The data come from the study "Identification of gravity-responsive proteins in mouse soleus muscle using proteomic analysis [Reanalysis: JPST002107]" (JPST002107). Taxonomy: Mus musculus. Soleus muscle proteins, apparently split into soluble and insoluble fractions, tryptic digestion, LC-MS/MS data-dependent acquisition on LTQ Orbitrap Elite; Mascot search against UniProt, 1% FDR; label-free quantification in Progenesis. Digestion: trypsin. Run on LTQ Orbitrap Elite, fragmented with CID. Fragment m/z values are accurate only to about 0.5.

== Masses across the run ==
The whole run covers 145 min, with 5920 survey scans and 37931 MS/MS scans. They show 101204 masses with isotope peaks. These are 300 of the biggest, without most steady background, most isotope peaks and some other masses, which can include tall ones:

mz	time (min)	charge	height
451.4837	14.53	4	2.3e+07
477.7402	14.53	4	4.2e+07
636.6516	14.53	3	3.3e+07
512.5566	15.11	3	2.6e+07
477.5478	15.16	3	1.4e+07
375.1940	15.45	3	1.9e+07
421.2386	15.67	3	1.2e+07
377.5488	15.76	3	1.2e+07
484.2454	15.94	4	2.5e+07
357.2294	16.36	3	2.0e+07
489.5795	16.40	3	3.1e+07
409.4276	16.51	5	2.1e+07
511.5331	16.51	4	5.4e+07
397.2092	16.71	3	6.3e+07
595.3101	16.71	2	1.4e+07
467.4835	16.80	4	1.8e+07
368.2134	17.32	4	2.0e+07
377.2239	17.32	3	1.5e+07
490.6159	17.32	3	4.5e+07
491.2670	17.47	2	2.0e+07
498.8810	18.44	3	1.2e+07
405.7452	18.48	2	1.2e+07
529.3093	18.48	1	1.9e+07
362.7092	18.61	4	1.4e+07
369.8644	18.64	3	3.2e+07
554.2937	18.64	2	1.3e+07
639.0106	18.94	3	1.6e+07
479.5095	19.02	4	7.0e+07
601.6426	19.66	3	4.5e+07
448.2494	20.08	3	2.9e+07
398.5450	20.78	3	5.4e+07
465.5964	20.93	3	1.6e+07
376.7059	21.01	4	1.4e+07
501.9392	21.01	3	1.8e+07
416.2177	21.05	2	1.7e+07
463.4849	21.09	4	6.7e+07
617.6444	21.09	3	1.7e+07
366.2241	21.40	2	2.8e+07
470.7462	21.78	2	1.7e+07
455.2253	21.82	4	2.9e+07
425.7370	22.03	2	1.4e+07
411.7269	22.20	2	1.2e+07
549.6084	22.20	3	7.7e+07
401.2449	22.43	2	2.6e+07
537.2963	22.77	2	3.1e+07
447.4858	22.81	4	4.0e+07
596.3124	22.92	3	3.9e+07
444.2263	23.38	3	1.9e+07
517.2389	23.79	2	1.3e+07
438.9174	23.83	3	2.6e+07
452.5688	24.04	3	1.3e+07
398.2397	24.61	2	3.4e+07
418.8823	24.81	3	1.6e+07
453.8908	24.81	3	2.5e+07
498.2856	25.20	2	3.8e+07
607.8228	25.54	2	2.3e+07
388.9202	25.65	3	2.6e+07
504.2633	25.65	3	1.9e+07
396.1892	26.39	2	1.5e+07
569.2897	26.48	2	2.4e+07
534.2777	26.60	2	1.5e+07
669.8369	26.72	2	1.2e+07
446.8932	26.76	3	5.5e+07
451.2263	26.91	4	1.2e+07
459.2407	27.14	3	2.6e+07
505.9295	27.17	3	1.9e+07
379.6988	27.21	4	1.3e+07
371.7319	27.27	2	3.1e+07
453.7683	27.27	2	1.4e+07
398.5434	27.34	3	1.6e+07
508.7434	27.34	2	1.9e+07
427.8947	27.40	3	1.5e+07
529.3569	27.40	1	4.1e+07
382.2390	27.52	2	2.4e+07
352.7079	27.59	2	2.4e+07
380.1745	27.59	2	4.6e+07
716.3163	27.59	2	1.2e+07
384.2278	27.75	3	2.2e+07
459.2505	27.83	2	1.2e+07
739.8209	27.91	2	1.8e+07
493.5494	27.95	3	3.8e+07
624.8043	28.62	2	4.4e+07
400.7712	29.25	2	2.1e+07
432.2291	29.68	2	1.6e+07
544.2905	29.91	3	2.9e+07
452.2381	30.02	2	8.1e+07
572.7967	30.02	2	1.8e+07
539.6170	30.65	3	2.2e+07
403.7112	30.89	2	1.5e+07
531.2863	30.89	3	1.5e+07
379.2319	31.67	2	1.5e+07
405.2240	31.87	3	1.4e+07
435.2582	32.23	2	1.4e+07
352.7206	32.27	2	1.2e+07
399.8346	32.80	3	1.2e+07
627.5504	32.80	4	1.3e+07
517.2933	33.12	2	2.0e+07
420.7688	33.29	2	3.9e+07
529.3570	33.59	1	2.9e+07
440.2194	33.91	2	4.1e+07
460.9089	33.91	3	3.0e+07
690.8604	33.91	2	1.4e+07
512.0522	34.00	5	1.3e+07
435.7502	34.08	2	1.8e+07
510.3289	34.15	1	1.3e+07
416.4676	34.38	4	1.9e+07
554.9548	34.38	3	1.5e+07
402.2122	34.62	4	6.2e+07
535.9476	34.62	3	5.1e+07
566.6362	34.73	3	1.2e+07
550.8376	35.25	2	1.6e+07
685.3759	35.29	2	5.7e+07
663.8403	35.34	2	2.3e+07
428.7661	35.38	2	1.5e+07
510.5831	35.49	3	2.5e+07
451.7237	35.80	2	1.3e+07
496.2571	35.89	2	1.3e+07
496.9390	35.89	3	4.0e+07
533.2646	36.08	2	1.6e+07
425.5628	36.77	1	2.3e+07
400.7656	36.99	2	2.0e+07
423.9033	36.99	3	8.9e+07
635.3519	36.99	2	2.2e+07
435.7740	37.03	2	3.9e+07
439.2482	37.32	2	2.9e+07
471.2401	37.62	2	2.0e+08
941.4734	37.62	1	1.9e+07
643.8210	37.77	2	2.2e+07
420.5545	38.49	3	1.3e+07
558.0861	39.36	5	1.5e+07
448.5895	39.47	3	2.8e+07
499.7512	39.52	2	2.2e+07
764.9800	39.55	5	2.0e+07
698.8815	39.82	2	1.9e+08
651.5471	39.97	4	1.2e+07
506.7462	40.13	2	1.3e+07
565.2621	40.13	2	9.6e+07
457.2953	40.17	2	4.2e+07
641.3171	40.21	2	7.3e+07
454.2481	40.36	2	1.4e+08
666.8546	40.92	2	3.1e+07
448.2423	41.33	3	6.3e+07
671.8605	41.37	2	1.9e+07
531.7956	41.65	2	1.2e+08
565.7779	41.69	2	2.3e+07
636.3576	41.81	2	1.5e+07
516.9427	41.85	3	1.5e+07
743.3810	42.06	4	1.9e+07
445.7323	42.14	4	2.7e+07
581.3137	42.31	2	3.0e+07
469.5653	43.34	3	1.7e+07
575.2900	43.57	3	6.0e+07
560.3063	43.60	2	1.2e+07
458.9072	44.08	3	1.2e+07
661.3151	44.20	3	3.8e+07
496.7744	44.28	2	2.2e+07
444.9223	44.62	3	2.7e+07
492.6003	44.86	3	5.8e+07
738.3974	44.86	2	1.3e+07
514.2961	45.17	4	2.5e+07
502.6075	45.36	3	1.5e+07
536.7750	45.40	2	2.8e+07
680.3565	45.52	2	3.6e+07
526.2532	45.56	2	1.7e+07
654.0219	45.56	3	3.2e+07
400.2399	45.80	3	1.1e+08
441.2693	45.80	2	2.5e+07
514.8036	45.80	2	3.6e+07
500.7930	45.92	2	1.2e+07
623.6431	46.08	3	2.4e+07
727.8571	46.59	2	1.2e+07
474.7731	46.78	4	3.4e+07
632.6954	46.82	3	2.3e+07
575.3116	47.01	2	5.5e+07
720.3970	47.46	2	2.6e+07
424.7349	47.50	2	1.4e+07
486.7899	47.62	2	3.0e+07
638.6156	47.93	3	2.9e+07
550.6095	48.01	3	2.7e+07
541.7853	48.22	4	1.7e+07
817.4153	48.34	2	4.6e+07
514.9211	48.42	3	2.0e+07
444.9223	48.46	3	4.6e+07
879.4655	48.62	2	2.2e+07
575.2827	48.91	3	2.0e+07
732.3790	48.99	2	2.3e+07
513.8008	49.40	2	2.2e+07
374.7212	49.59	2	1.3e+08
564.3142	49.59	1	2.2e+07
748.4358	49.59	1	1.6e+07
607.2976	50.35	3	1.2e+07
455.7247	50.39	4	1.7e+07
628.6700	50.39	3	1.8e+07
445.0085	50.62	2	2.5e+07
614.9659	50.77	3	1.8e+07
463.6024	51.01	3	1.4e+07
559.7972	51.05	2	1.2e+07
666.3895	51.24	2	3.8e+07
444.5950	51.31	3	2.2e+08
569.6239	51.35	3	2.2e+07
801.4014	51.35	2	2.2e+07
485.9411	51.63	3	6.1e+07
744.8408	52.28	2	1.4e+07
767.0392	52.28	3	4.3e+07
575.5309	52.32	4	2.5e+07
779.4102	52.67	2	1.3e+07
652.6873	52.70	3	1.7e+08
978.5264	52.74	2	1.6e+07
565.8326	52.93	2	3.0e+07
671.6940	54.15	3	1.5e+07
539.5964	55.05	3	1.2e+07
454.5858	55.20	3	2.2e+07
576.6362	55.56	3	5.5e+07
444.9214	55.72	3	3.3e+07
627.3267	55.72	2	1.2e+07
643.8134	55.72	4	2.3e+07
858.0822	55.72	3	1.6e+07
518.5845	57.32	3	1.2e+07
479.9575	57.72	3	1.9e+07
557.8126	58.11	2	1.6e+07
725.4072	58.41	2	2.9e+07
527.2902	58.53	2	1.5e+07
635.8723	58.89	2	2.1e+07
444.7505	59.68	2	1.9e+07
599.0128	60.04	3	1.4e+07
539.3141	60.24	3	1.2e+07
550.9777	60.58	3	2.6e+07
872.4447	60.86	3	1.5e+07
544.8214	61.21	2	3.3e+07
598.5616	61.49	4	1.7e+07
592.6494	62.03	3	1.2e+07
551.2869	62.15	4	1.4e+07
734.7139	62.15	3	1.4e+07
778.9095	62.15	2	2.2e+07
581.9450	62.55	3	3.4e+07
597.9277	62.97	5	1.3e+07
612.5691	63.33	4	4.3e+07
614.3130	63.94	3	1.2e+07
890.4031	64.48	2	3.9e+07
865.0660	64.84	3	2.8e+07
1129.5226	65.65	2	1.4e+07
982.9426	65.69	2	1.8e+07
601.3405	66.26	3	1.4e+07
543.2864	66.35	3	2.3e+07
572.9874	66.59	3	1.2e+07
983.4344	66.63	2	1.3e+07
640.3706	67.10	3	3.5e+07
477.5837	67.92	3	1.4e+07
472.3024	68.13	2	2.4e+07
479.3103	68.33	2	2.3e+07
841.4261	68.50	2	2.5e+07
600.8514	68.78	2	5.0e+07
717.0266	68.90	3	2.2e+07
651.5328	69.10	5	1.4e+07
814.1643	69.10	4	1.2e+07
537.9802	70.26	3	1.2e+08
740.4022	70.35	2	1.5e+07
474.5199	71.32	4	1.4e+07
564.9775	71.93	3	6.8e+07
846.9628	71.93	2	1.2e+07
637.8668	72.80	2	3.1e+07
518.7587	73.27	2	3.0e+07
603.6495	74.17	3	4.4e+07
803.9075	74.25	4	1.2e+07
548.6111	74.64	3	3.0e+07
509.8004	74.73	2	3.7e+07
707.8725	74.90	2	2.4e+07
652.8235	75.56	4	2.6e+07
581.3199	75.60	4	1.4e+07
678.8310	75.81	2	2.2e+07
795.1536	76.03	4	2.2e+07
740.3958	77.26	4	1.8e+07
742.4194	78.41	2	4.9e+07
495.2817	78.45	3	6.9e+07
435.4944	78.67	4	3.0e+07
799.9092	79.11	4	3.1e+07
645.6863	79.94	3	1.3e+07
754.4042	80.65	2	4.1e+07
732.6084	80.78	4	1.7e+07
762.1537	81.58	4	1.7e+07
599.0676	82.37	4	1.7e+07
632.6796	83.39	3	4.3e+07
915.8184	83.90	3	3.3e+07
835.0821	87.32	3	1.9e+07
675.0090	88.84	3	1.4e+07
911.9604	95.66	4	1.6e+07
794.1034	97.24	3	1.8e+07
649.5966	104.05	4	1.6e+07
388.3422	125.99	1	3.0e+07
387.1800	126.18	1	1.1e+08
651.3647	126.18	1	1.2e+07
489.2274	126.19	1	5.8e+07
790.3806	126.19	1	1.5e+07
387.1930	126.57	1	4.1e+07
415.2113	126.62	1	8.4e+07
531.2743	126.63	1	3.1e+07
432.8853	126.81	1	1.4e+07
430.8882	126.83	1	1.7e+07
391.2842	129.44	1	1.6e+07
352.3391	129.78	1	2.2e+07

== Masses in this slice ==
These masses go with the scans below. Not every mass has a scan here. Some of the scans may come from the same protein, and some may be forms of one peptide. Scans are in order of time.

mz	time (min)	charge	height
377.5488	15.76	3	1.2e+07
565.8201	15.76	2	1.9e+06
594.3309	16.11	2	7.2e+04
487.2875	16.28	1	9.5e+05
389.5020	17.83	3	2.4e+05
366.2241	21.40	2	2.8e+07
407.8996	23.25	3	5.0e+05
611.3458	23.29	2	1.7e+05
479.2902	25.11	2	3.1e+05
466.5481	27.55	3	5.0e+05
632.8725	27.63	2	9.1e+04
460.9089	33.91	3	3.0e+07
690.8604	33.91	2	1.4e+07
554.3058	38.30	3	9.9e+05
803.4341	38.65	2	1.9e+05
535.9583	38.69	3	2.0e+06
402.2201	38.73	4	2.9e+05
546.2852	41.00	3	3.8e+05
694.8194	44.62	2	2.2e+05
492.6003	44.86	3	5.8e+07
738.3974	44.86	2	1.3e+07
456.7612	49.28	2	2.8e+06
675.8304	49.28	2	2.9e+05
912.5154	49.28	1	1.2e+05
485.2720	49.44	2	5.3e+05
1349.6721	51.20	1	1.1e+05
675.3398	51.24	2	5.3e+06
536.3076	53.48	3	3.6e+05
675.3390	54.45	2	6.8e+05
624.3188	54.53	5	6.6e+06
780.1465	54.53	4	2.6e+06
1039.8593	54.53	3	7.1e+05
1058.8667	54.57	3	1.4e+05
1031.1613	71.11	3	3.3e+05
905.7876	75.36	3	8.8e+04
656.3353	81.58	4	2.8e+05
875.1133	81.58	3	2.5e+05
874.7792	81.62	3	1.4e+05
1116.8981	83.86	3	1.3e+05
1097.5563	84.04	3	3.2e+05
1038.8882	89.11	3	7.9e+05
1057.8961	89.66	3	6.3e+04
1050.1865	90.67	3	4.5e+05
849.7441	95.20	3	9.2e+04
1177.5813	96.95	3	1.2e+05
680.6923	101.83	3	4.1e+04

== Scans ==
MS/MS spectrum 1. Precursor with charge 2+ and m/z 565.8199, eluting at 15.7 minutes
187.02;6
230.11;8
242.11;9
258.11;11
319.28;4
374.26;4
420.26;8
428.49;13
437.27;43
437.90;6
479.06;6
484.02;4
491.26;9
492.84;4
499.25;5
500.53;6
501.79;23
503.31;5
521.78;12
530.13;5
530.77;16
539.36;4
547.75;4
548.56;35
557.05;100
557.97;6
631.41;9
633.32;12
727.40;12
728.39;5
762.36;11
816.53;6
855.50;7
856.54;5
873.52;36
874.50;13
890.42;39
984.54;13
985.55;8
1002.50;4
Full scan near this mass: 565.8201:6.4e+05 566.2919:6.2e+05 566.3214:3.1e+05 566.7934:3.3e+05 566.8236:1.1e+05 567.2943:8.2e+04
Assignments:
m/z 230.11: a_2
m/z 242.11: y_2-H2O
m/z 258.11: b_2
m/z 374.26: y_3
m/z 428.49: y_8-H2O^2+
m/z 437.27: y_8^2+
m/z 503.31: y_4
m/z 530.77: y_9^2+
m/z 557.05: precursor-H2O^2+
m/z 631.41: y_5
m/z 816.53: y_7
m/z 855.50: y_8-H2O
m/z 873.52: y_8
m/z 874.50: y_8 isotope
m/z 984.54: b_9
m/z 985.55: b_9 isotope
Putative IDs:
1. AWGGKKENLK (prob. 0.99)
From: Fructose-bisphosphate aldolase A (Aldoa, P05064)

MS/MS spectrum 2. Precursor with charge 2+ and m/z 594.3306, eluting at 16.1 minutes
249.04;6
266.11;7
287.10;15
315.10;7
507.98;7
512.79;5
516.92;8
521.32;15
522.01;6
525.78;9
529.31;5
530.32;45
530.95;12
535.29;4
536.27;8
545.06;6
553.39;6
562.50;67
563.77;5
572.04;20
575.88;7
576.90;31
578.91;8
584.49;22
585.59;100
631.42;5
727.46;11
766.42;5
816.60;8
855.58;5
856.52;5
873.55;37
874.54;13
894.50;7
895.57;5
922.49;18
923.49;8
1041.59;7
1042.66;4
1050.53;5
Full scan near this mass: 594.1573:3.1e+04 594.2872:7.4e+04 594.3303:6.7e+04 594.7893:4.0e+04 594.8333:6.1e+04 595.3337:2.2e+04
Relative to scan 1, the neutral mass is about 57.02 Da heavier. Recurring here: that scan's y_5, y_7, y_8 and y_9^2+. Moved by the same mass: scan 1's b_2 to 315.10.
Assignments:
m/z 287.10: a_2
m/z 315.10: b_2
m/z 521.32: b_9^2+ or y_9-H2O^2+
m/z 529.31: a_5
m/z 530.32: y_9^2+
m/z 585.59: precursor-H2O^2+
m/z 631.42: y_5
m/z 816.60: y_7
m/z 855.58: y_8-H2O
m/z 873.55: y_8
m/z 874.54: y_8 isotope
Putative IDs:
1. (cam)-AWGGKKENLK (prob. 0.70)
2. another sequence or form (prob. 0.30)
From: Fructose-bisphosphate aldolase A (Aldoa, P05064), if the peptide is right

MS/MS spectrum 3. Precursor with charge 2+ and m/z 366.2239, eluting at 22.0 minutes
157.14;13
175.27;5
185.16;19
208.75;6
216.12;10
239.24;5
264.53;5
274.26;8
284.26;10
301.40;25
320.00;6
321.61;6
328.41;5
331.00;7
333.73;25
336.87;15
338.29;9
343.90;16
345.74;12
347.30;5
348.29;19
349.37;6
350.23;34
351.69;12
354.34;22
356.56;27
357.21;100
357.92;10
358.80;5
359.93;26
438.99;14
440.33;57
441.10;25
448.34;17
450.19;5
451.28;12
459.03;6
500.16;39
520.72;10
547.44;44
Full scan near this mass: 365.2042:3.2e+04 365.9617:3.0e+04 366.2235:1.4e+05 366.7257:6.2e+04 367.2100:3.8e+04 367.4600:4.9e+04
Assignments: no assignments
Putative IDs: no confident match

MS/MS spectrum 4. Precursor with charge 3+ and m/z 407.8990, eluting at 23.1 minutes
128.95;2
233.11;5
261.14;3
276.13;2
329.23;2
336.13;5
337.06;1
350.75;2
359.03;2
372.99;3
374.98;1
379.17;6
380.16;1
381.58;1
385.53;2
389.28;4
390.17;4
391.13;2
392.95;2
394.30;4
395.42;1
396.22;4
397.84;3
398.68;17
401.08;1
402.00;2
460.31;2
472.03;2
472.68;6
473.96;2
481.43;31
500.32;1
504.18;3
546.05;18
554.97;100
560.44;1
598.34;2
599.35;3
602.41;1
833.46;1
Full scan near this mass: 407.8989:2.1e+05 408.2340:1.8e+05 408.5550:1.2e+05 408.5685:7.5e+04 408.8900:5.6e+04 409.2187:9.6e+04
Assignments:
m/z 233.11: a_2
m/z 261.14: b_2
m/z 460.31: y_4
m/z 481.43: y_9^2+
m/z 546.05: y_10-H2O^2+
m/z 554.97: y_10^2+
Putative IDs:
1. IFKSQGTALEK (prob. 0.99)
From: Malate dehydrogenase, cytoplasmic (Mdh1, P14152)

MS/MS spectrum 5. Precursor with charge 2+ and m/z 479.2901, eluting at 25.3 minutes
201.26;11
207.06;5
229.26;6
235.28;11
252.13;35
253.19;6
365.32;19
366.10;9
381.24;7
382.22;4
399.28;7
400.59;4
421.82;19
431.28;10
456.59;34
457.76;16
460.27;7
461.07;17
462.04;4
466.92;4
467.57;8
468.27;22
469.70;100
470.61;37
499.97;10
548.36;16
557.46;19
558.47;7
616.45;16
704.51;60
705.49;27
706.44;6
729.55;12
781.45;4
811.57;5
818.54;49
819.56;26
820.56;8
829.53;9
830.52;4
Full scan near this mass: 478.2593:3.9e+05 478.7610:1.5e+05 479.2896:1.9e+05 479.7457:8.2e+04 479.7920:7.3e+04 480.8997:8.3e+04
Assignments:
m/z 201.26: a_2
m/z 365.32: y_6^2+
m/z 421.82: y_7^2+
m/z 431.28: y_4
m/z 616.45: y_5
m/z 729.55: y_6
m/z 811.57: b_7
Putative IDs:
1. DLLK(cam)ANVK (prob. 0.35)
2. another sequence or form (prob. 0.65)
From: Malate dehydrogenase, cytoplasmic (Mdh1, P14152), if the peptide is right

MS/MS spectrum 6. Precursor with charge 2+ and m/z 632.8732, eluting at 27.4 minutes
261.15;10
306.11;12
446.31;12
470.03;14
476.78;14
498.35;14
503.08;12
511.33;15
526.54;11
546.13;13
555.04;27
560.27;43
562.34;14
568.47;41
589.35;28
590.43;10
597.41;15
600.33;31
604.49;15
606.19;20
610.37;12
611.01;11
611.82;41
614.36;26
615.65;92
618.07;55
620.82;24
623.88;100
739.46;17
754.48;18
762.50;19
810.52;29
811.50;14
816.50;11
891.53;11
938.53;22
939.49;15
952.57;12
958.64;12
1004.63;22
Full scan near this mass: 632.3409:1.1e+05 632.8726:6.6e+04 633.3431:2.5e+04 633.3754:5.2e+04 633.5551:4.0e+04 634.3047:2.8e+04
Assignments:
m/z 261.15: y_2
m/z 446.31: b_8^2+
m/z 498.35: y_8^2+ or a_5
m/z 511.33: y_4
m/z 555.04: y_9^2+
m/z 597.41: a_6
m/z 604.49: y_10^2+
m/z 623.88: precursor-H2O^2+
m/z 739.46: y_6
m/z 754.48: b_7
m/z 810.52: y_7
m/z 811.50: y_7 isotope
m/z 891.53: b_8
m/z 1004.63: b_9
Putative IDs:
1. GVLK(cam)AVEHINK (prob. 0.65)
2. another sequence or form (prob. 0.35)
From: Beta-enolase (Eno3, P21550), if the peptide is right

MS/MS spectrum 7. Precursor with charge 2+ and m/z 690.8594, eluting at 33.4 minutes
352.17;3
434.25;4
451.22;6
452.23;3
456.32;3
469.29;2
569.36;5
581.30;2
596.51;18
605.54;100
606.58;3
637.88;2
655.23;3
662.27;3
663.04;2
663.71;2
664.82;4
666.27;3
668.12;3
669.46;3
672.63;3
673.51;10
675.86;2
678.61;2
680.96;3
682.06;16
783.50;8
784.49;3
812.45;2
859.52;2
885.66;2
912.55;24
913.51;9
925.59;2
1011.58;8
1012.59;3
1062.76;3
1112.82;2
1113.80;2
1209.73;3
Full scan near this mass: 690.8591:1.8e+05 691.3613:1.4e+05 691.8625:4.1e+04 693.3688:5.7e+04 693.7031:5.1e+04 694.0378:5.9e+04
Assignments:
m/z 352.17: b_4-H2O
m/z 451.22: b_5-H2O
m/z 456.32: y_4
m/z 469.29: b_5
m/z 569.36: y_5
m/z 581.30: b_6-NH3
m/z 596.51: y_11-H2O^2+
m/z 605.54: y_11^2+
m/z 669.46: a_7
m/z 682.06: precursor-H2O^2+
m/z 783.50: y_7
m/z 812.45: b_8
m/z 912.55: y_8
m/z 913.51: y_8 isotope
m/z 925.59: b_9
m/z 1011.58: y_9
m/z 1012.59: y_9 isotope
m/z 1209.73: y_11
Putative IDs:
1. GNPTVEVDLHTAK (prob. 0.99)
From: Beta-enolase (Eno3, P21550)

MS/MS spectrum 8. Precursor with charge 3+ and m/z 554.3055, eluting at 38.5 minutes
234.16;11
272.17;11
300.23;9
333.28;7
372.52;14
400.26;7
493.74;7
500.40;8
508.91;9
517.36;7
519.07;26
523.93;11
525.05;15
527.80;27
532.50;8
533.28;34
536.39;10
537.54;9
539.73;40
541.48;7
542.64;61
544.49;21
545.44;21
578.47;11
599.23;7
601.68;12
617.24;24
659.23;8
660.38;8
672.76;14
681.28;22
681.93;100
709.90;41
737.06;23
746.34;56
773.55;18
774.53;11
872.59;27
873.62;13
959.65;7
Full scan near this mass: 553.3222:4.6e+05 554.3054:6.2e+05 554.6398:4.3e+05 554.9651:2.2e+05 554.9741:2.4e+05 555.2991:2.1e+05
Assignments: no assignments
Putative IDs: no reliable match

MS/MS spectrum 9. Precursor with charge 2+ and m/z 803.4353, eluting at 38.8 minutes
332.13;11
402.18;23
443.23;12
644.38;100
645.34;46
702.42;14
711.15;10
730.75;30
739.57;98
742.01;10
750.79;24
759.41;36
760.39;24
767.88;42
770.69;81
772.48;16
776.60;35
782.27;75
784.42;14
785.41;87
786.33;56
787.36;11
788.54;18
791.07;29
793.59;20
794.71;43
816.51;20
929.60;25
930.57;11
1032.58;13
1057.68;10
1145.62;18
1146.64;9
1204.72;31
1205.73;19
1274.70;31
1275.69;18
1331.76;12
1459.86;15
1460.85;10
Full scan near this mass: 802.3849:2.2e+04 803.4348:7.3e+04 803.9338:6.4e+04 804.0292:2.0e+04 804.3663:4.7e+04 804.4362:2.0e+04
Assignments:
m/z 402.18: b_4
m/z 443.23: y_4-H2O
m/z 702.42: y_6
m/z 711.15: y_12^2+
m/z 739.57: y_13^2+
m/z 772.48: b_7-H2O
m/z 794.71: precursor-H2O^2+
m/z 816.51: y_7
m/z 929.60: y_8
m/z 930.57: y_8 isotope
m/z 1032.58: b_9
m/z 1057.68: y_9
m/z 1145.62: b_10
m/z 1146.64: b_10 isotope
m/z 1204.72: y_10
m/z 1205.73: y_10 isotope
m/z 1274.70: b_11
m/z 1275.69: b_11 isotope
m/z 1331.76: b_12
m/z 1459.86: b_13
m/z 1460.85: b_13 isotope
Putative IDs:
1. KGTDFQLNQLEGKK (prob. 0.99)
From: Serotransferrin (Tf, Q921I1)

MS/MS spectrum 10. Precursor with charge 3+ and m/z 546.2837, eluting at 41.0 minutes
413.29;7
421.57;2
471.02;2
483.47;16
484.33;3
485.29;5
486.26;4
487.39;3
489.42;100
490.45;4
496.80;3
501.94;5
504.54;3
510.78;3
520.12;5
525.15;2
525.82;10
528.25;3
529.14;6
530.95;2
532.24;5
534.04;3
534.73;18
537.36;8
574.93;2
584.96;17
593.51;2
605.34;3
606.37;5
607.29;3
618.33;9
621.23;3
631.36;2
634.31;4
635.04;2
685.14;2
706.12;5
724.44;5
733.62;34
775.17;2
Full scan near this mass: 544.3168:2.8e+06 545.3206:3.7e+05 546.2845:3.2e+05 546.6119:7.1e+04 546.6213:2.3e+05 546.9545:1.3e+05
Assignments:
m/z 483.47: y_13-H2O^3+
m/z 489.42: y_13^3+
m/z 584.96: y_10^2+
m/z 733.62: y_13^2+
Putative IDs:
1. GNPTVEVDLHTAK(carb)GR (prob. 0.50)
2. another sequence or form (prob. 0.50)
From: Beta-enolase (Eno3, P21550), if the peptide is right

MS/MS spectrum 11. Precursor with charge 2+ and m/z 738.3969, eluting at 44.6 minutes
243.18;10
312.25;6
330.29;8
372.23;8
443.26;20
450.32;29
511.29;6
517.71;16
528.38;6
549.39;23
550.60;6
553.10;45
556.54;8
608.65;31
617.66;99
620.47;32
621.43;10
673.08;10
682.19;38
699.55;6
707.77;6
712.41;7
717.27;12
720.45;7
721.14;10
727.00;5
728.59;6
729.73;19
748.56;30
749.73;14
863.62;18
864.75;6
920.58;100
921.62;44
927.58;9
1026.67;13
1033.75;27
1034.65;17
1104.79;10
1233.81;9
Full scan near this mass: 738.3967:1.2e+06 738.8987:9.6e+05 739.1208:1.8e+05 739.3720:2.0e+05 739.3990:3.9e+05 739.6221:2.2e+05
Assignments:
m/z 243.18: b_2
m/z 372.23: b_3
m/z 443.26: b_4
m/z 450.32: y_4
m/z 517.71: y_10^2+
m/z 528.38: a_5
m/z 549.39: y_5
m/z 553.10: y_11^2+
m/z 556.54: b_5
m/z 608.65: y_12-H2O^2+
m/z 617.66: y_12^2+
m/z 620.47: y_6
m/z 621.43: y_6 isotope
m/z 673.08: y_13-H2O^2+
m/z 682.19: y_13^2+
m/z 728.59: b_7
m/z 729.73: precursor-H2O^2+
m/z 748.56: y_7
m/z 749.73: y_7 isotope
m/z 863.62: y_8
m/z 864.75: y_8 isotope
m/z 920.58: y_9
m/z 921.62: y_9 isotope
m/z 927.58: b_9
m/z 1026.67: b_10
m/z 1033.75: y_10
m/z 1034.65: y_10 isotope
m/z 1104.79: y_11
m/z 1233.81: y_12
Putative IDs:
1. IEEALGDKAVFAGR (prob. 0.99)
From: Beta-enolase (Eno3, P21550)

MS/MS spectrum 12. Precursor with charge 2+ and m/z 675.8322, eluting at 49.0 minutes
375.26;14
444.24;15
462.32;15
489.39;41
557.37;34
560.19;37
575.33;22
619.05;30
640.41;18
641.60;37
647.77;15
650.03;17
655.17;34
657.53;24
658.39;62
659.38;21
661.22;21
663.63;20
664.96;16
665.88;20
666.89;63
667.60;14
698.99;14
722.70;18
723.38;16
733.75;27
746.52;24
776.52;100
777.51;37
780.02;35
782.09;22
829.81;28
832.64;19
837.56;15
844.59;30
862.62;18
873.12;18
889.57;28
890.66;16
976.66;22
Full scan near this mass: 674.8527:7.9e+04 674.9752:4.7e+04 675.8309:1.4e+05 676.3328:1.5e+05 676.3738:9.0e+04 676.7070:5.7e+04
Assignments:
m/z 375.26: b_4 or y_3
m/z 444.24: b_5-H2O
m/z 462.32: b_5
m/z 489.39: y_4
m/z 557.37: b_6-H2O
m/z 575.33: b_6
m/z 640.41: y_11^2+
m/z 657.53: y_5-H2O
m/z 658.39: b_7-H2O or y_5-NH3
m/z 666.89: precursor-H2O^2+
m/z 776.52: y_6
m/z 777.51: y_6 isotope
m/z 862.62: b_8
m/z 889.57: y_7
m/z 890.66: y_7 isotope
m/z 976.66: y_8
Putative IDs:
1. ASDTSITWNN(deam)LK (prob. 0.50)
2. ASDTSITWN(deam)NLK (prob. 0.45)
From: Serotransferrin (Tf, Q921I1)

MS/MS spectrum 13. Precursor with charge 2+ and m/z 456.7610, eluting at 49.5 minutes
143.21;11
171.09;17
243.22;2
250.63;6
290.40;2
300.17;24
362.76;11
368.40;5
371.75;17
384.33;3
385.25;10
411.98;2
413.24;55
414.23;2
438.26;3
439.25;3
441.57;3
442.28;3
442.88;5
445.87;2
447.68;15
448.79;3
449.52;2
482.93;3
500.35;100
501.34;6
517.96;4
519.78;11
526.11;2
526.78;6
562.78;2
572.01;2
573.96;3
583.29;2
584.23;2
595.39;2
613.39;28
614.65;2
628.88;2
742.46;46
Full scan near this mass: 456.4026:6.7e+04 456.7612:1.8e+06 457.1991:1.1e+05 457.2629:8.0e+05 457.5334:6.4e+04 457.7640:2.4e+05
Assignments:
m/z 143.21: a_2
m/z 171.09: b_2
m/z 250.63: y_4^2+
m/z 300.17: b_3
m/z 362.76: y_6-H2O^2+
m/z 371.75: y_6^2+
m/z 385.25: y_3-H2O or a_4
m/z 413.24: b_4
m/z 414.23: b_4 isotope
m/z 447.68: precursor-H2O^2+
m/z 500.35: y_4
m/z 501.34: y_4 isotope
m/z 595.39: y_5-H2O
m/z 613.39: y_5
m/z 742.46: y_6
Putative IDs:
1. GIEIPEVR (prob. 0.90)
From: Dihydrolipoyl dehydrogenase, mitochondrial (Dld, O08749)

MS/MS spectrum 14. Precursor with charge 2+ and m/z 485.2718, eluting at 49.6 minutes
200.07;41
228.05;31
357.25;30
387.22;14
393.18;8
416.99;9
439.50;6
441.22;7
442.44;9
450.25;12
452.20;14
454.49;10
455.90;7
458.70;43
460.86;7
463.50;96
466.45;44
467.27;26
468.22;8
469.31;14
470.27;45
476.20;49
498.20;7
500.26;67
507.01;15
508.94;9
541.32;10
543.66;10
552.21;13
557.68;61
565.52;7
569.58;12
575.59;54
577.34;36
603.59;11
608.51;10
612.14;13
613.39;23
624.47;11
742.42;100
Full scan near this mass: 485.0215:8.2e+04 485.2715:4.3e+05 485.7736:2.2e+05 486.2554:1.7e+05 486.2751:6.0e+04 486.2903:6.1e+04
Assignments:
m/z 200.07: a_2
m/z 228.05: b_2
m/z 357.25: b_3
m/z 452.20: b_4-H2O
m/z 470.27: b_4
m/z 476.20: precursor-H2O^2+
m/z 500.26: y_4
m/z 613.39: y_5
m/z 742.42: y_6
Putative IDs:
1. (cam)-GIEIPEVR (prob. 0.30)
2. another sequence or form (prob. 0.70)
From: Dihydrolipoyl dehydrogenase, mitochondrial (Dld, O08749), if the peptide is right

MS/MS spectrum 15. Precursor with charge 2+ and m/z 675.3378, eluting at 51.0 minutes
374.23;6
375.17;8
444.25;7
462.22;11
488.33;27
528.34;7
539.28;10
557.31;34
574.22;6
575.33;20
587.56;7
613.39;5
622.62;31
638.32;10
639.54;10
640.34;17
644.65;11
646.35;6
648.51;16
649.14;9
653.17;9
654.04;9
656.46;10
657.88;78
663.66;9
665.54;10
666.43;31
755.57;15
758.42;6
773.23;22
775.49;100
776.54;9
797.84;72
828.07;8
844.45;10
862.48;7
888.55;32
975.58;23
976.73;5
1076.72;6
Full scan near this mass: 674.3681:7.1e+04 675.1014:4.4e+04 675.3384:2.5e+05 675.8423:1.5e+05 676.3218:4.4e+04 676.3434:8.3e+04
Assignments:
m/z 374.23: y_3
m/z 375.17: b_4
m/z 444.25: b_5-H2O
m/z 462.22: b_5
m/z 488.33: y_4
m/z 557.31: b_6-H2O
m/z 575.33: b_6
m/z 587.56: y_10-H2O^2+
m/z 656.46: y_5-H2O
m/z 666.43: precursor-H2O^2+
m/z 758.42: y_6-NH3
m/z 775.49: y_6
m/z 776.54: y_6 isotope
m/z 844.45: b_8-H2O
m/z 862.48: b_8
m/z 888.55: y_7
m/z 975.58: y_8
m/z 976.73: y_8 isotope
m/z 1076.72: y_9
Putative IDs:
1. ASDTSITWNNLK (prob. 0.99)
From: Serotransferrin (Tf, Q921I1)

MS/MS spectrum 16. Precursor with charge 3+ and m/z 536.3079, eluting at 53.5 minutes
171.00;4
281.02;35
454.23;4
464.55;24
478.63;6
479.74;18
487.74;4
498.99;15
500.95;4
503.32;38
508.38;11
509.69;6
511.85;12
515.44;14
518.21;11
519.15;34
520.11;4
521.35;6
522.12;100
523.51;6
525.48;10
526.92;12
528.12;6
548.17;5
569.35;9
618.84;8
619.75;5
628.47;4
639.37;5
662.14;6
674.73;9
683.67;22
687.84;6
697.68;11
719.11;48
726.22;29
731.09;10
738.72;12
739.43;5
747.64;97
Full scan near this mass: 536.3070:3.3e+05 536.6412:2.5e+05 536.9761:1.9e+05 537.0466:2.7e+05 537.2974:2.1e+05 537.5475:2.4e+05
Assignments:
m/z 171.00: b_2
m/z 454.23: b_8^2+
m/z 498.99: y_13^3+
m/z 569.35: y_9^2+ or y_5-H2O
m/z 618.84: y_10^2+
m/z 674.73: b_12^2+ or y_11-H2O^2+
m/z 683.67: y_11^2+
m/z 719.11: y_12^2+
m/z 731.09: b_13^2+
m/z 747.64: y_13^2+
Putative IDs:
1. IGAEVYHHLK(carb)GVIK (prob. 0.60)
2. another sequence or form (prob. 0.40)
From: Beta-enolase (Eno3, P21550), if the peptide is right

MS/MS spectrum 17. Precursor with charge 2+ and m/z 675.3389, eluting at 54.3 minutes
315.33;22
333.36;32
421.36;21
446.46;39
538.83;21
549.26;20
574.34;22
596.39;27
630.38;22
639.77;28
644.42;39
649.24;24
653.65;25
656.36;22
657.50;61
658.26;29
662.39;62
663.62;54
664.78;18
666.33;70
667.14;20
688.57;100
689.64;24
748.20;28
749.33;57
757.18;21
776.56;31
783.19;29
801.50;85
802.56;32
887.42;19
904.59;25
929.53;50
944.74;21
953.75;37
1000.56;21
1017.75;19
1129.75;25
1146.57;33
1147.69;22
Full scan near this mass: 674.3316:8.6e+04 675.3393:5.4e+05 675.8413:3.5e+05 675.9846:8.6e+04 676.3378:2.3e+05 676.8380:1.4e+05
Against scan 9, the neutral mass is about 256.19 Da lighter. Moved by the same mass: scan 9's b_9 to 776.56 (b_7 here), y_6 to 446.46 (y_4 here), y_9 to 801.50 (y_7 here).
Assignments:
m/z 315.33: y_3-H2O
m/z 333.36: y_3
m/z 421.36: b_4
m/z 446.46: y_4
m/z 538.83: y_9^2+
m/z 549.26: b_5
m/z 574.34: y_5
m/z 596.39: y_10^2+
m/z 644.42: b_6-H2O
m/z 662.39: b_6
m/z 666.33: precursor-H2O^2+
m/z 688.57: y_6
m/z 689.64: y_6 isotope
m/z 776.56: b_7
m/z 801.50: y_7
m/z 802.56: y_7 isotope
m/z 887.42: b_8-NH3
m/z 904.59: b_8
m/z 929.53: y_8
m/z 1000.56: b_9-NH3
m/z 1017.75: b_9
m/z 1129.75: b_10-NH3
m/z 1146.57: b_10
m/z 1147.69: b_10 isotope
Putative IDs:
1. GTDFQLNQLEGK (prob. 0.99)
From: Serotransferrin (Tf, Q921I1)

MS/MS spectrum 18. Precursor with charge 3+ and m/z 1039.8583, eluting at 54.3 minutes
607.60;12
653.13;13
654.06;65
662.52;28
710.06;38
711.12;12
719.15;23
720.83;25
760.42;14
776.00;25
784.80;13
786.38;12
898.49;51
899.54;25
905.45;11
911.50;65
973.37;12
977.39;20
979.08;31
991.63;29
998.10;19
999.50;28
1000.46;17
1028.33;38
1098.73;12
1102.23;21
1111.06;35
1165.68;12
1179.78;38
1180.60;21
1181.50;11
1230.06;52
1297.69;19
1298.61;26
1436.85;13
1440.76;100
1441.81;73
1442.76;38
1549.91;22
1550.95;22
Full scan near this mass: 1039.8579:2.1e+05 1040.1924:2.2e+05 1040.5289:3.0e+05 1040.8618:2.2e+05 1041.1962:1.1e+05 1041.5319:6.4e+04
Assignments:
m/z 662.52: b_12^2+
m/z 719.15: b_13^2+
m/z 720.83: y_13^2+
m/z 760.42: b_7
m/z 784.80: y_14^2+
m/z 898.49: y_8
m/z 899.54: y_8 isotope
m/z 905.45: b_8-H2O
m/z 911.50: y_24^3+
m/z 977.39: y_18^2+
m/z 991.63: b_27^3+
m/z 999.50: y_9
m/z 1000.46: y_9 isotope
m/z 1111.06: b_20^2+
m/z 1165.68: b_10
m/z 1179.78: y_21^2+
m/z 1297.69: y_23^2+
m/z 1436.85: b_13
m/z 1440.76: y_13
m/z 1441.81: y_13 isotope
m/z 1549.91: b_14
m/z 1550.95: b_14 isotope
Putative IDs:
1. ALSDHHVYLEGTLLKPNMVTPGHAC(cam)TQK (prob. 0.90)
From: Fructose-bisphosphate aldolase A (Aldoa, P05064)

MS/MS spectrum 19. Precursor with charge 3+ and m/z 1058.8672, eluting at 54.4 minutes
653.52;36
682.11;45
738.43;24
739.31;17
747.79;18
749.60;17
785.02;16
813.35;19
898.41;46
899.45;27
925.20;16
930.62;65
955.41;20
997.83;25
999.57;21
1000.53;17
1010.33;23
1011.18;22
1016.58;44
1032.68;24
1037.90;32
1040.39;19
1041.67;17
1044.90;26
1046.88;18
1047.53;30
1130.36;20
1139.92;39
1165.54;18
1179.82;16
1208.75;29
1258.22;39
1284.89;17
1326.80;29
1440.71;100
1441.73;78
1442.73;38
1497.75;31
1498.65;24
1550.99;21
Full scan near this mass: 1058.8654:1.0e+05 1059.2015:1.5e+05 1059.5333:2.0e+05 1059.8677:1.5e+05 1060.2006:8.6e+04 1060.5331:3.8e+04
Assignments:
m/z 747.79: b_13^2+
m/z 785.02: y_14^2+
m/z 898.41: y_8
m/z 899.45: y_8 isotope
m/z 999.57: y_9
m/z 1010.33: b_27^3+ or y_27-H2O^3+
m/z 1016.58: y_27^3+
m/z 1032.68: y_19-H2O^2+
m/z 1041.67: y_19^2+
m/z 1130.36: b_20-H2O^2+
m/z 1179.82: y_21^2+
m/z 1284.89: b_23^2+
m/z 1440.71: y_13
m/z 1441.73: y_13 isotope
Putative IDs:
1. (cam)-ALSDHHVYLEGTLLKPNMVTPGHAC(cam)TQK (prob. 0.10)
2. ALSDH(cam)HVYLEGTLLKPNMVTPGHAC(cam)TQK (prob. 0.10)
3. ALSDHH(cam)VYLEGTLLKPNMVTPGHAC(cam)TQK (prob. 0.10)
4. another sequence or form (prob. 0.70)
From: Fructose-bisphosphate aldolase A (Aldoa, P05064), if the peptide is right

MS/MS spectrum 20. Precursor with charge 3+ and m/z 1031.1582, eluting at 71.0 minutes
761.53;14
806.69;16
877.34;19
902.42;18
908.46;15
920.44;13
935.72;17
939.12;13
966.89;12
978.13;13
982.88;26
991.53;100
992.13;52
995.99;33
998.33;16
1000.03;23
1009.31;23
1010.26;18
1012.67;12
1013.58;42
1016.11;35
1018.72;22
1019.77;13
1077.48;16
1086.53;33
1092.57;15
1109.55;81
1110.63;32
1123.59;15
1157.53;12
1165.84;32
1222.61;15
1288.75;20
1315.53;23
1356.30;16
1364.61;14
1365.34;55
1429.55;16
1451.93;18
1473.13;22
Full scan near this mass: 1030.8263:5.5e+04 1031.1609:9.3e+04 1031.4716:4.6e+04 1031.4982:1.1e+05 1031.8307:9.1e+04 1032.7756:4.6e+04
Assignments:
m/z 761.53: y_7
m/z 902.42: y_16^2+ or b_8-H2O
m/z 908.46: y_8
m/z 920.44: b_8
m/z 935.72: b_17^2+
m/z 992.13: b_18^2+
m/z 1086.53: y_20^2+
m/z 1092.57: b_20^2+ or y_10-NH3
m/z 1109.55: y_10
m/z 1110.63: y_10 isotope
m/z 1165.84: b_21^2+
m/z 1222.61: y_11
m/z 1288.75: b_12
m/z 1315.53: b_24^2+
m/z 1356.30: b_25-H2O^2+
m/z 1365.34: b_25^2+
m/z 1451.93: b_13
m/z 1473.13: b_27^2+
Putative IDs:
1. VITNQYNSPTGLYSSEN(deam)ISNFNNAVESK (prob. 0.65)
2. VITNQYNSPTGLYSSENISN(deam)FNNAVESK (prob. 0.05)
3. another sequence or form (prob. 0.30)
From: PDZ and LIM domain protein 1 (Pdlim1, O70400), if the peptide is right

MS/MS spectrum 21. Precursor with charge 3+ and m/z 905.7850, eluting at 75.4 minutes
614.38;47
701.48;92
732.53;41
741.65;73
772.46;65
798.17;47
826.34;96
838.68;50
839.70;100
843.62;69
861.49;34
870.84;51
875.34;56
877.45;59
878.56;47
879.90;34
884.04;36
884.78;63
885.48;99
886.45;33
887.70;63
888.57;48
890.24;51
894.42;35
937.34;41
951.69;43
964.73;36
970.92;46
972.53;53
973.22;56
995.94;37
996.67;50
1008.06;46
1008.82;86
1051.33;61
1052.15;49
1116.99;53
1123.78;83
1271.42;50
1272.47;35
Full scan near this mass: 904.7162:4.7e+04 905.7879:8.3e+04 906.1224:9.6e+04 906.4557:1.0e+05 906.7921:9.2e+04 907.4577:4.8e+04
Assignments: no assignments
Putative IDs: unknown

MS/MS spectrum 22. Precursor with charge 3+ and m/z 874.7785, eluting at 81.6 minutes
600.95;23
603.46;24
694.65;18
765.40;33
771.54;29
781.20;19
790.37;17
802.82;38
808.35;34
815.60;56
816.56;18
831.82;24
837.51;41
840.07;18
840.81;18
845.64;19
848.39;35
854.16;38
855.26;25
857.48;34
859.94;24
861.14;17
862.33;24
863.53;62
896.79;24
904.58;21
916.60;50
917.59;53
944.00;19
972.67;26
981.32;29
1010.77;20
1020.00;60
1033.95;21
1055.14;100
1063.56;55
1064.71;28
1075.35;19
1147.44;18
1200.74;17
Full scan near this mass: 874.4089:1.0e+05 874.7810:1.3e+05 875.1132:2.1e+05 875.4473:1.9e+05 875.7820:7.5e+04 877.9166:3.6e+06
Assignments:
m/z 600.95: y_10^2+
m/z 603.46: y_5
m/z 765.40: y_20^3+
m/z 771.54: b_14-H2O^2+
m/z 790.37: b_7
m/z 808.35: y_14^2+ or y_21^3+
m/z 815.60: y_7
m/z 816.56: y_7 isotope
m/z 837.51: y_22^3+
m/z 854.16: b_15^2+
m/z 904.58: b_16^2+
m/z 916.60: y_8
m/z 981.32: y_17^2+
m/z 1010.77: b_18^2+
m/z 1063.56: y_9
m/z 1064.71: y_9 isotope
m/z 1075.35: b_19^2+
m/z 1147.44: y_20^2+
m/z 1200.74: y_10
Putative IDs:
1. LSEGKFQAFLDVSHFTPDEVTVR (prob. 0.99)
From: Heat shock protein beta-2 (Hspb2, Q99PR8)

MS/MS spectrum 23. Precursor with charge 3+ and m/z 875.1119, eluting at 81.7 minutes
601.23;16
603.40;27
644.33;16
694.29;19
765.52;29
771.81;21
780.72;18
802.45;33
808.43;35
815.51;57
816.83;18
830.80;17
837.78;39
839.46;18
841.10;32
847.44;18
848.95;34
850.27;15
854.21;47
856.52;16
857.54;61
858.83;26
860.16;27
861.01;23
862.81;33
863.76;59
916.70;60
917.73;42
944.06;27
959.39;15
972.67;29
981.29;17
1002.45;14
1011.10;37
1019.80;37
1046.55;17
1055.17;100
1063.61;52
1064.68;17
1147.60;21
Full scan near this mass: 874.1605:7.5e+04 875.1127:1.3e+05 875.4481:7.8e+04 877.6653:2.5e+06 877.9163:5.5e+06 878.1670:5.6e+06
Assignments:
m/z 603.40: y_5
m/z 644.33: y_11^2+ or b_6-H2O
m/z 780.72: b_14^2+
m/z 815.51: y_7
m/z 854.21: b_15^2+
m/z 916.70: y_8 or y_16^2+
m/z 944.06: b_17-H2O^2+
m/z 981.29: y_17^2+
m/z 1046.55: y_9-NH3
m/z 1063.61: y_9
m/z 1064.68: y_9 isotope
Putative IDs:
1. LSEGKFQAFLDVSHFTPDEVTVR via the M+1 peak (prob. 0.20)
2. LSEGKFQ(deam)AFLDVSHFTPDEVTVR (prob. 0.20)
3. another sequence or form (prob. 0.60)
From: Heat shock protein beta-2 (Hspb2, Q99PR8), if the peptide is right

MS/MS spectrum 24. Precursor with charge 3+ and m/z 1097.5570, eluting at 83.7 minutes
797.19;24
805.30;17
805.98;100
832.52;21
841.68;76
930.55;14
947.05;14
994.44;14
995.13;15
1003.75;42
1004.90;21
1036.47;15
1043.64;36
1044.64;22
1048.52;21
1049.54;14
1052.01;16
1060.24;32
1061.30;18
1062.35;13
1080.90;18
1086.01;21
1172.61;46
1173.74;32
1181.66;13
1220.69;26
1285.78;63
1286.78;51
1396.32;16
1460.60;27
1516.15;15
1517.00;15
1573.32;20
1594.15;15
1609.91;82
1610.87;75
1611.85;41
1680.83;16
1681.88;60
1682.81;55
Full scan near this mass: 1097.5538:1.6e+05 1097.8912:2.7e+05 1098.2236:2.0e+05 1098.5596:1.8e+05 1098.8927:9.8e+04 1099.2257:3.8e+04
Assignments:
m/z 805.98: b_16^2+
m/z 841.68: b_17^2+
m/z 930.55: b_27^3+
m/z 947.05: b_19^2+
m/z 1003.75: b_20^2+
m/z 1036.47: y_19^2+
m/z 1043.64: y_9
m/z 1044.64: y_9 isotope
m/z 1048.52: b_10
m/z 1049.54: b_10 isotope
m/z 1060.24: b_21^2+
m/z 1172.61: y_10
m/z 1173.74: y_10 isotope
m/z 1181.66: b_23^2+
m/z 1220.69: b_12
m/z 1285.78: y_11
m/z 1286.78: y_11 isotope
m/z 1516.15: b_29^2+
m/z 1609.91: y_14
m/z 1610.87: y_14 isotope
m/z 1681.88: b_17
m/z 1682.81: b_17 isotope
Putative IDs:
1. AKYGKDATNVGDEGGFAPNILENNEALELLK (prob. 0.90)
From: Beta-enolase (Eno3, P21550)

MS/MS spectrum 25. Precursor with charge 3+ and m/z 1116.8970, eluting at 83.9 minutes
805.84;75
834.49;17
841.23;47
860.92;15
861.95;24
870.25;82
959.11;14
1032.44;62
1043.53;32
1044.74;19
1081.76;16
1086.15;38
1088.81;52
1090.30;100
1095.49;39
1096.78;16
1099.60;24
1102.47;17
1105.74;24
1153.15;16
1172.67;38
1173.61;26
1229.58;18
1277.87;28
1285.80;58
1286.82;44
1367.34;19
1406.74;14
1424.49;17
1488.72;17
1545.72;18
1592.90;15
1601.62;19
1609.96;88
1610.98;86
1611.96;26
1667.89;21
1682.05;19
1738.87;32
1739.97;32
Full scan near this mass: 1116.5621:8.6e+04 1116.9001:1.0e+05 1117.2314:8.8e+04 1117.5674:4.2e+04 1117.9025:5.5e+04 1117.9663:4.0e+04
Assignments: no assignments
Putative IDs: no confident match

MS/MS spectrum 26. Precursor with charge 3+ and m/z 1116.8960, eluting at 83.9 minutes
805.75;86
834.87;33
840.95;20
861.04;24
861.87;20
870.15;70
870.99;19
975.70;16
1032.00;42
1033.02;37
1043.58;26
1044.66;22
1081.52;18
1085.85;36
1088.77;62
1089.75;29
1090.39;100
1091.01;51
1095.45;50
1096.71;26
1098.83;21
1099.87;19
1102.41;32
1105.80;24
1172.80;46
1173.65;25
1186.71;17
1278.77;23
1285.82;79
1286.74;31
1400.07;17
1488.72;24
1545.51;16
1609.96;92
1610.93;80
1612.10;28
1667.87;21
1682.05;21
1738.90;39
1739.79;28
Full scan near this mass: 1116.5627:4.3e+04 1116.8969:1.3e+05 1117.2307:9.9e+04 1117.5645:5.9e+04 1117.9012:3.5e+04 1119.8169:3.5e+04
Assignments: no assignments
Putative IDs: no peptide assigned

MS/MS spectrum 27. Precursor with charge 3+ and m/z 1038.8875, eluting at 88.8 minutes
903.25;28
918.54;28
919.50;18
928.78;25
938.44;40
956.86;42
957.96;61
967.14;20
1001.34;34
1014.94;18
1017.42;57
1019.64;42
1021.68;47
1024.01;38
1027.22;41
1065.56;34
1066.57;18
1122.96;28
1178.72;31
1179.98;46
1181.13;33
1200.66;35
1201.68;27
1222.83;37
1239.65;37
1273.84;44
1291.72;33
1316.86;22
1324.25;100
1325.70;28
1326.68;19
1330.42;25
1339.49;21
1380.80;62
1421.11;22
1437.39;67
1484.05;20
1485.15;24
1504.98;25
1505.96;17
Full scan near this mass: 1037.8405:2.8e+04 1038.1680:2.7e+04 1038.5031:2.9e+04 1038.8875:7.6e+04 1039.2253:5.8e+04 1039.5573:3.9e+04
Assignments:
m/z 903.25: b_17-H2O^2+
m/z 938.44: y_16^2+
m/z 1122.96: y_19^2+
m/z 1239.65: b_11
m/z 1273.84: y_22^2+
m/z 1324.25: y_23^2+
m/z 1380.80: y_24^2+
m/z 1437.39: y_25^2+
Putative IDs:
1. QLLLTADDRVNPC(cam)IGGVILFHETLYEK (prob. 0.85)
2. another sequence or form (prob. 0.15)
From: Fructose-bisphosphate aldolase A (Aldoa, P05064) (or a close relative)

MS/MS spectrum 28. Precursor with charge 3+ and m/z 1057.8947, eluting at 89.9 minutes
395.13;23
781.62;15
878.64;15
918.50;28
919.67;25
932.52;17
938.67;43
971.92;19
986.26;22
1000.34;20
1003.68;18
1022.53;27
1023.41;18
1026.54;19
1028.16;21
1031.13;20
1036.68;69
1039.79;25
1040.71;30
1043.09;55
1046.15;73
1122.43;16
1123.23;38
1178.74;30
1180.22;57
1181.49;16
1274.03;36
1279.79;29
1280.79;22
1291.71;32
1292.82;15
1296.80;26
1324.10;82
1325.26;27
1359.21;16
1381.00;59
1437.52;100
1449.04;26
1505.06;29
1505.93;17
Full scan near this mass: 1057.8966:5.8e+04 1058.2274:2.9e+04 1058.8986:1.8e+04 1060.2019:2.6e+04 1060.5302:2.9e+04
Assignments:
m/z 938.67: y_16^2+
m/z 1123.23: y_19^2+
m/z 1274.03: y_22^2+
m/z 1279.79: b_11-NH3
m/z 1280.79: b_11-NH3 isotope
m/z 1296.80: b_11
m/z 1324.10: y_23^2+
m/z 1381.00: y_24^2+
m/z 1437.52: y_25^2+
m/z 1449.04: y_12 or b_25^2+
Putative IDs:
1. (cam)-QLLLTADDRVNPC(cam)IGGVILFHETLYEK (prob. 0.30)
2. another sequence or form (prob. 0.70)
From: Fructose-bisphosphate aldolase A (Aldoa, P05064) (or a close relative), if the peptide is right

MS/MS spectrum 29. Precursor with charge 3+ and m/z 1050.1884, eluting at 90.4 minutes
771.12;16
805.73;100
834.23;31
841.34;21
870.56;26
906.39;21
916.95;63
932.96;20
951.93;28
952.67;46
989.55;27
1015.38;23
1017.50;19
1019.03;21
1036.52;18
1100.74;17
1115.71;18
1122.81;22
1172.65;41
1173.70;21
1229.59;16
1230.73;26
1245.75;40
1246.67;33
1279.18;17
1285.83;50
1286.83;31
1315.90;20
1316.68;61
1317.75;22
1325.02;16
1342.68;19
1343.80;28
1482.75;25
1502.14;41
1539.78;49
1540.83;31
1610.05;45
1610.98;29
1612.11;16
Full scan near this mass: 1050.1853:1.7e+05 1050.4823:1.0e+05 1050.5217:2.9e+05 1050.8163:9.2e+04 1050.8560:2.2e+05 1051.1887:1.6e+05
Assignments: no assignments
Putative IDs: none found

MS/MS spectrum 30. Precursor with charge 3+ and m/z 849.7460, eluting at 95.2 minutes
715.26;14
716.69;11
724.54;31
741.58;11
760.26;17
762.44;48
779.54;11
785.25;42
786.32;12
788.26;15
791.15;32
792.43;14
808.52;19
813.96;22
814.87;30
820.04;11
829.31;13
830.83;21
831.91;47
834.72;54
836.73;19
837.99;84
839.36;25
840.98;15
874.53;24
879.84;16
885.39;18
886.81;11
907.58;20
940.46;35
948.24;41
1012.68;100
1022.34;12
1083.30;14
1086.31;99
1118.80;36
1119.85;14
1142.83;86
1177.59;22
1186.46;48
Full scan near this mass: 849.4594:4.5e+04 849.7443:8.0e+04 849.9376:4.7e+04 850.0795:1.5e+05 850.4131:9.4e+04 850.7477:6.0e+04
Assignments: no assignments
Putative IDs: no reliable match

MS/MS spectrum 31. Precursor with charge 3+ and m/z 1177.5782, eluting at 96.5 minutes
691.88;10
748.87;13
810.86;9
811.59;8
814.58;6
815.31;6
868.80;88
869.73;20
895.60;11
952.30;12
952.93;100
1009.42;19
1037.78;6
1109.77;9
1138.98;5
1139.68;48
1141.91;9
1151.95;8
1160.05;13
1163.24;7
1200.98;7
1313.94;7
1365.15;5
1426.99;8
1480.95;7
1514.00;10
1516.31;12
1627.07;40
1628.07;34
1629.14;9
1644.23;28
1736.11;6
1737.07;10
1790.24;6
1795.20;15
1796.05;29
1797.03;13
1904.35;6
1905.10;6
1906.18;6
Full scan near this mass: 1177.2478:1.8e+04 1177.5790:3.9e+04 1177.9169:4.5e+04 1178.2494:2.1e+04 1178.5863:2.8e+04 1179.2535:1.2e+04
Assignments: no assignments
Putative IDs: unknown

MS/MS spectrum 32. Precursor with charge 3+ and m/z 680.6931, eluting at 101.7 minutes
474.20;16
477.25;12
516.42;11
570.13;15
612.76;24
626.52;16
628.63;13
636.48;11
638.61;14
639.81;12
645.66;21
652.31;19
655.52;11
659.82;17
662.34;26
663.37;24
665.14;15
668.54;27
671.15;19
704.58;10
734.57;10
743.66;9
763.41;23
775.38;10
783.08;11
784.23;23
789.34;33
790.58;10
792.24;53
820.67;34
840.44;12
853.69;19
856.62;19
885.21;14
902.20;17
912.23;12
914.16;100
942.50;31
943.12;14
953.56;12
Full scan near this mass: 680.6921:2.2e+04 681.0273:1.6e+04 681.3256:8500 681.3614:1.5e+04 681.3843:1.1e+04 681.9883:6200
Assignments: no assignments
Putative IDs: unassigned

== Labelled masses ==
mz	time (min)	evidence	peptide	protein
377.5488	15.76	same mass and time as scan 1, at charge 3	AWGGKKENLK	Aldoa
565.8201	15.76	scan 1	AWGGKKENLK	Aldoa
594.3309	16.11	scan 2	(cam)-AWGGKKENLK (uncertain)	Aldoa, if the peptide is right
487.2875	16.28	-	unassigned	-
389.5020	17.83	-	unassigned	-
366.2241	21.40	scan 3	unassigned	-
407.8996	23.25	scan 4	IFKSQGTALEK	Mdh1
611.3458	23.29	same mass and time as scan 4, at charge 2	IFKSQGTALEK	Mdh1
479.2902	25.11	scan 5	DLLK(cam)ANVK (only a guess)	Mdh1, if the peptide is right
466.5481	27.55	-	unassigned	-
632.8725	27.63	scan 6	GVLK(cam)AVEHINK (uncertain)	Eno3, if the peptide is right
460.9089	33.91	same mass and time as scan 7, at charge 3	GNPTVEVDLHTAK	Eno3
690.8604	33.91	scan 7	GNPTVEVDLHTAK	Eno3
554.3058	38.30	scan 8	unassigned	-
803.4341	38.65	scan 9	KGTDFQLNQLEGKK	Tf
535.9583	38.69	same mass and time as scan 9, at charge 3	KGTDFQLNQLEGKK	Tf
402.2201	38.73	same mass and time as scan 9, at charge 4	KGTDFQLNQLEGKK	Tf
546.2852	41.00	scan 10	GNPTVEVDLHTAK(carb)GR (uncertain)	Eno3, if the peptide is right
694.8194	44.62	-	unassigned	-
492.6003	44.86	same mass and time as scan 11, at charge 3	IEEALGDKAVFAGR	Eno3
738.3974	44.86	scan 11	IEEALGDKAVFAGR	Eno3
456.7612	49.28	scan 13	GIEIPEVR	Dld
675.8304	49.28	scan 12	ASDTSITWNN(deam)LK (site uncertain)	Tf
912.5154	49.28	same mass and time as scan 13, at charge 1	GIEIPEVR	Dld
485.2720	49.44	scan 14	(cam)-GIEIPEVR (only a guess)	Dld, if the peptide is right
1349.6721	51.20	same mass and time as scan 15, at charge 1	ASDTSITWNNLK	Tf
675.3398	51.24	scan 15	ASDTSITWNNLK	Tf
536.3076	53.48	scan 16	IGAEVYHHLK(carb)GVIK (uncertain)	Eno3, if the peptide is right
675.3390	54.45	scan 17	GTDFQLNQLEGK	Tf
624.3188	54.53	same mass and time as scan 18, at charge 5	ALSDHHVYLEGTLLKPNMVTPGHAC(cam)TQK	Aldoa
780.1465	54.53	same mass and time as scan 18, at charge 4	ALSDHHVYLEGTLLKPNMVTPGHAC(cam)TQK	Aldoa
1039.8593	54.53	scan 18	ALSDHHVYLEGTLLKPNMVTPGHAC(cam)TQK	Aldoa
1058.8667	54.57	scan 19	(cam)-ALSDHHVYLEGTLLKPNMVTPGHAC(cam)TQK (only a guess)	Aldoa, if the peptide is right
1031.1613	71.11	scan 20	VITNQYNSPTGLYSSEN(deam)ISNFNNAVESK (uncertain)	Pdlim1, if the peptide is right
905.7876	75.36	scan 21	unassigned	-
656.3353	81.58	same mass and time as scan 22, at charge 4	LSEGKFQAFLDVSHFTPDEVTVR	Hspb2
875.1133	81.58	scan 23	LSEGKFQAFLDVSHFTPDEVTVR via the M+1 peak (only a guess)	Hspb2, if the peptide is right
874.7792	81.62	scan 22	LSEGKFQAFLDVSHFTPDEVTVR	Hspb2
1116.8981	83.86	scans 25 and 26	unassigned	-
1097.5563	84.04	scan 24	AKYGKDATNVGDEGGFAPNILENNEALELLK	Eno3
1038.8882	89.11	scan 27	QLLLTADDRVNPC(cam)IGGVILFHETLYEK	Aldoa (or a close relative)
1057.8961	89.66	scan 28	(cam)-QLLLTADDRVNPC(cam)IGGVILFHETLYEK (only a guess)	Aldoa (or a close relative), if the peptide is right
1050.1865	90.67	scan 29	unassigned	-
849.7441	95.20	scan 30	unassigned	-
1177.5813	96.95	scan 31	unassigned	-
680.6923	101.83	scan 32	unassigned	-

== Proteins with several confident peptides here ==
- Scans 1, 18 and 27: 3 peptides of Fructose-bisphosphate aldolase A (Aldoa, P05064). These scans cover residues 61-87, 216-243 and 313-322 of its 364 residues. 1 of the peptides could also come from a close relative. Scans 2, 19 and 28 may belong here too.
- Scans 7, 11 and 24: 3 peptides of Beta-enolase (Eno3, P21550). These scans cover residues 16-28, 198-228 and 413-426 of its 434 residues. Scans 6, 10 and 16 may belong here too.
- Scans 9, 12, 15 and 17: 3 peptides of Serotransferrin (Tf, Q921I1). These scans cover residues 122-135 and 456-467 of its 697 residues.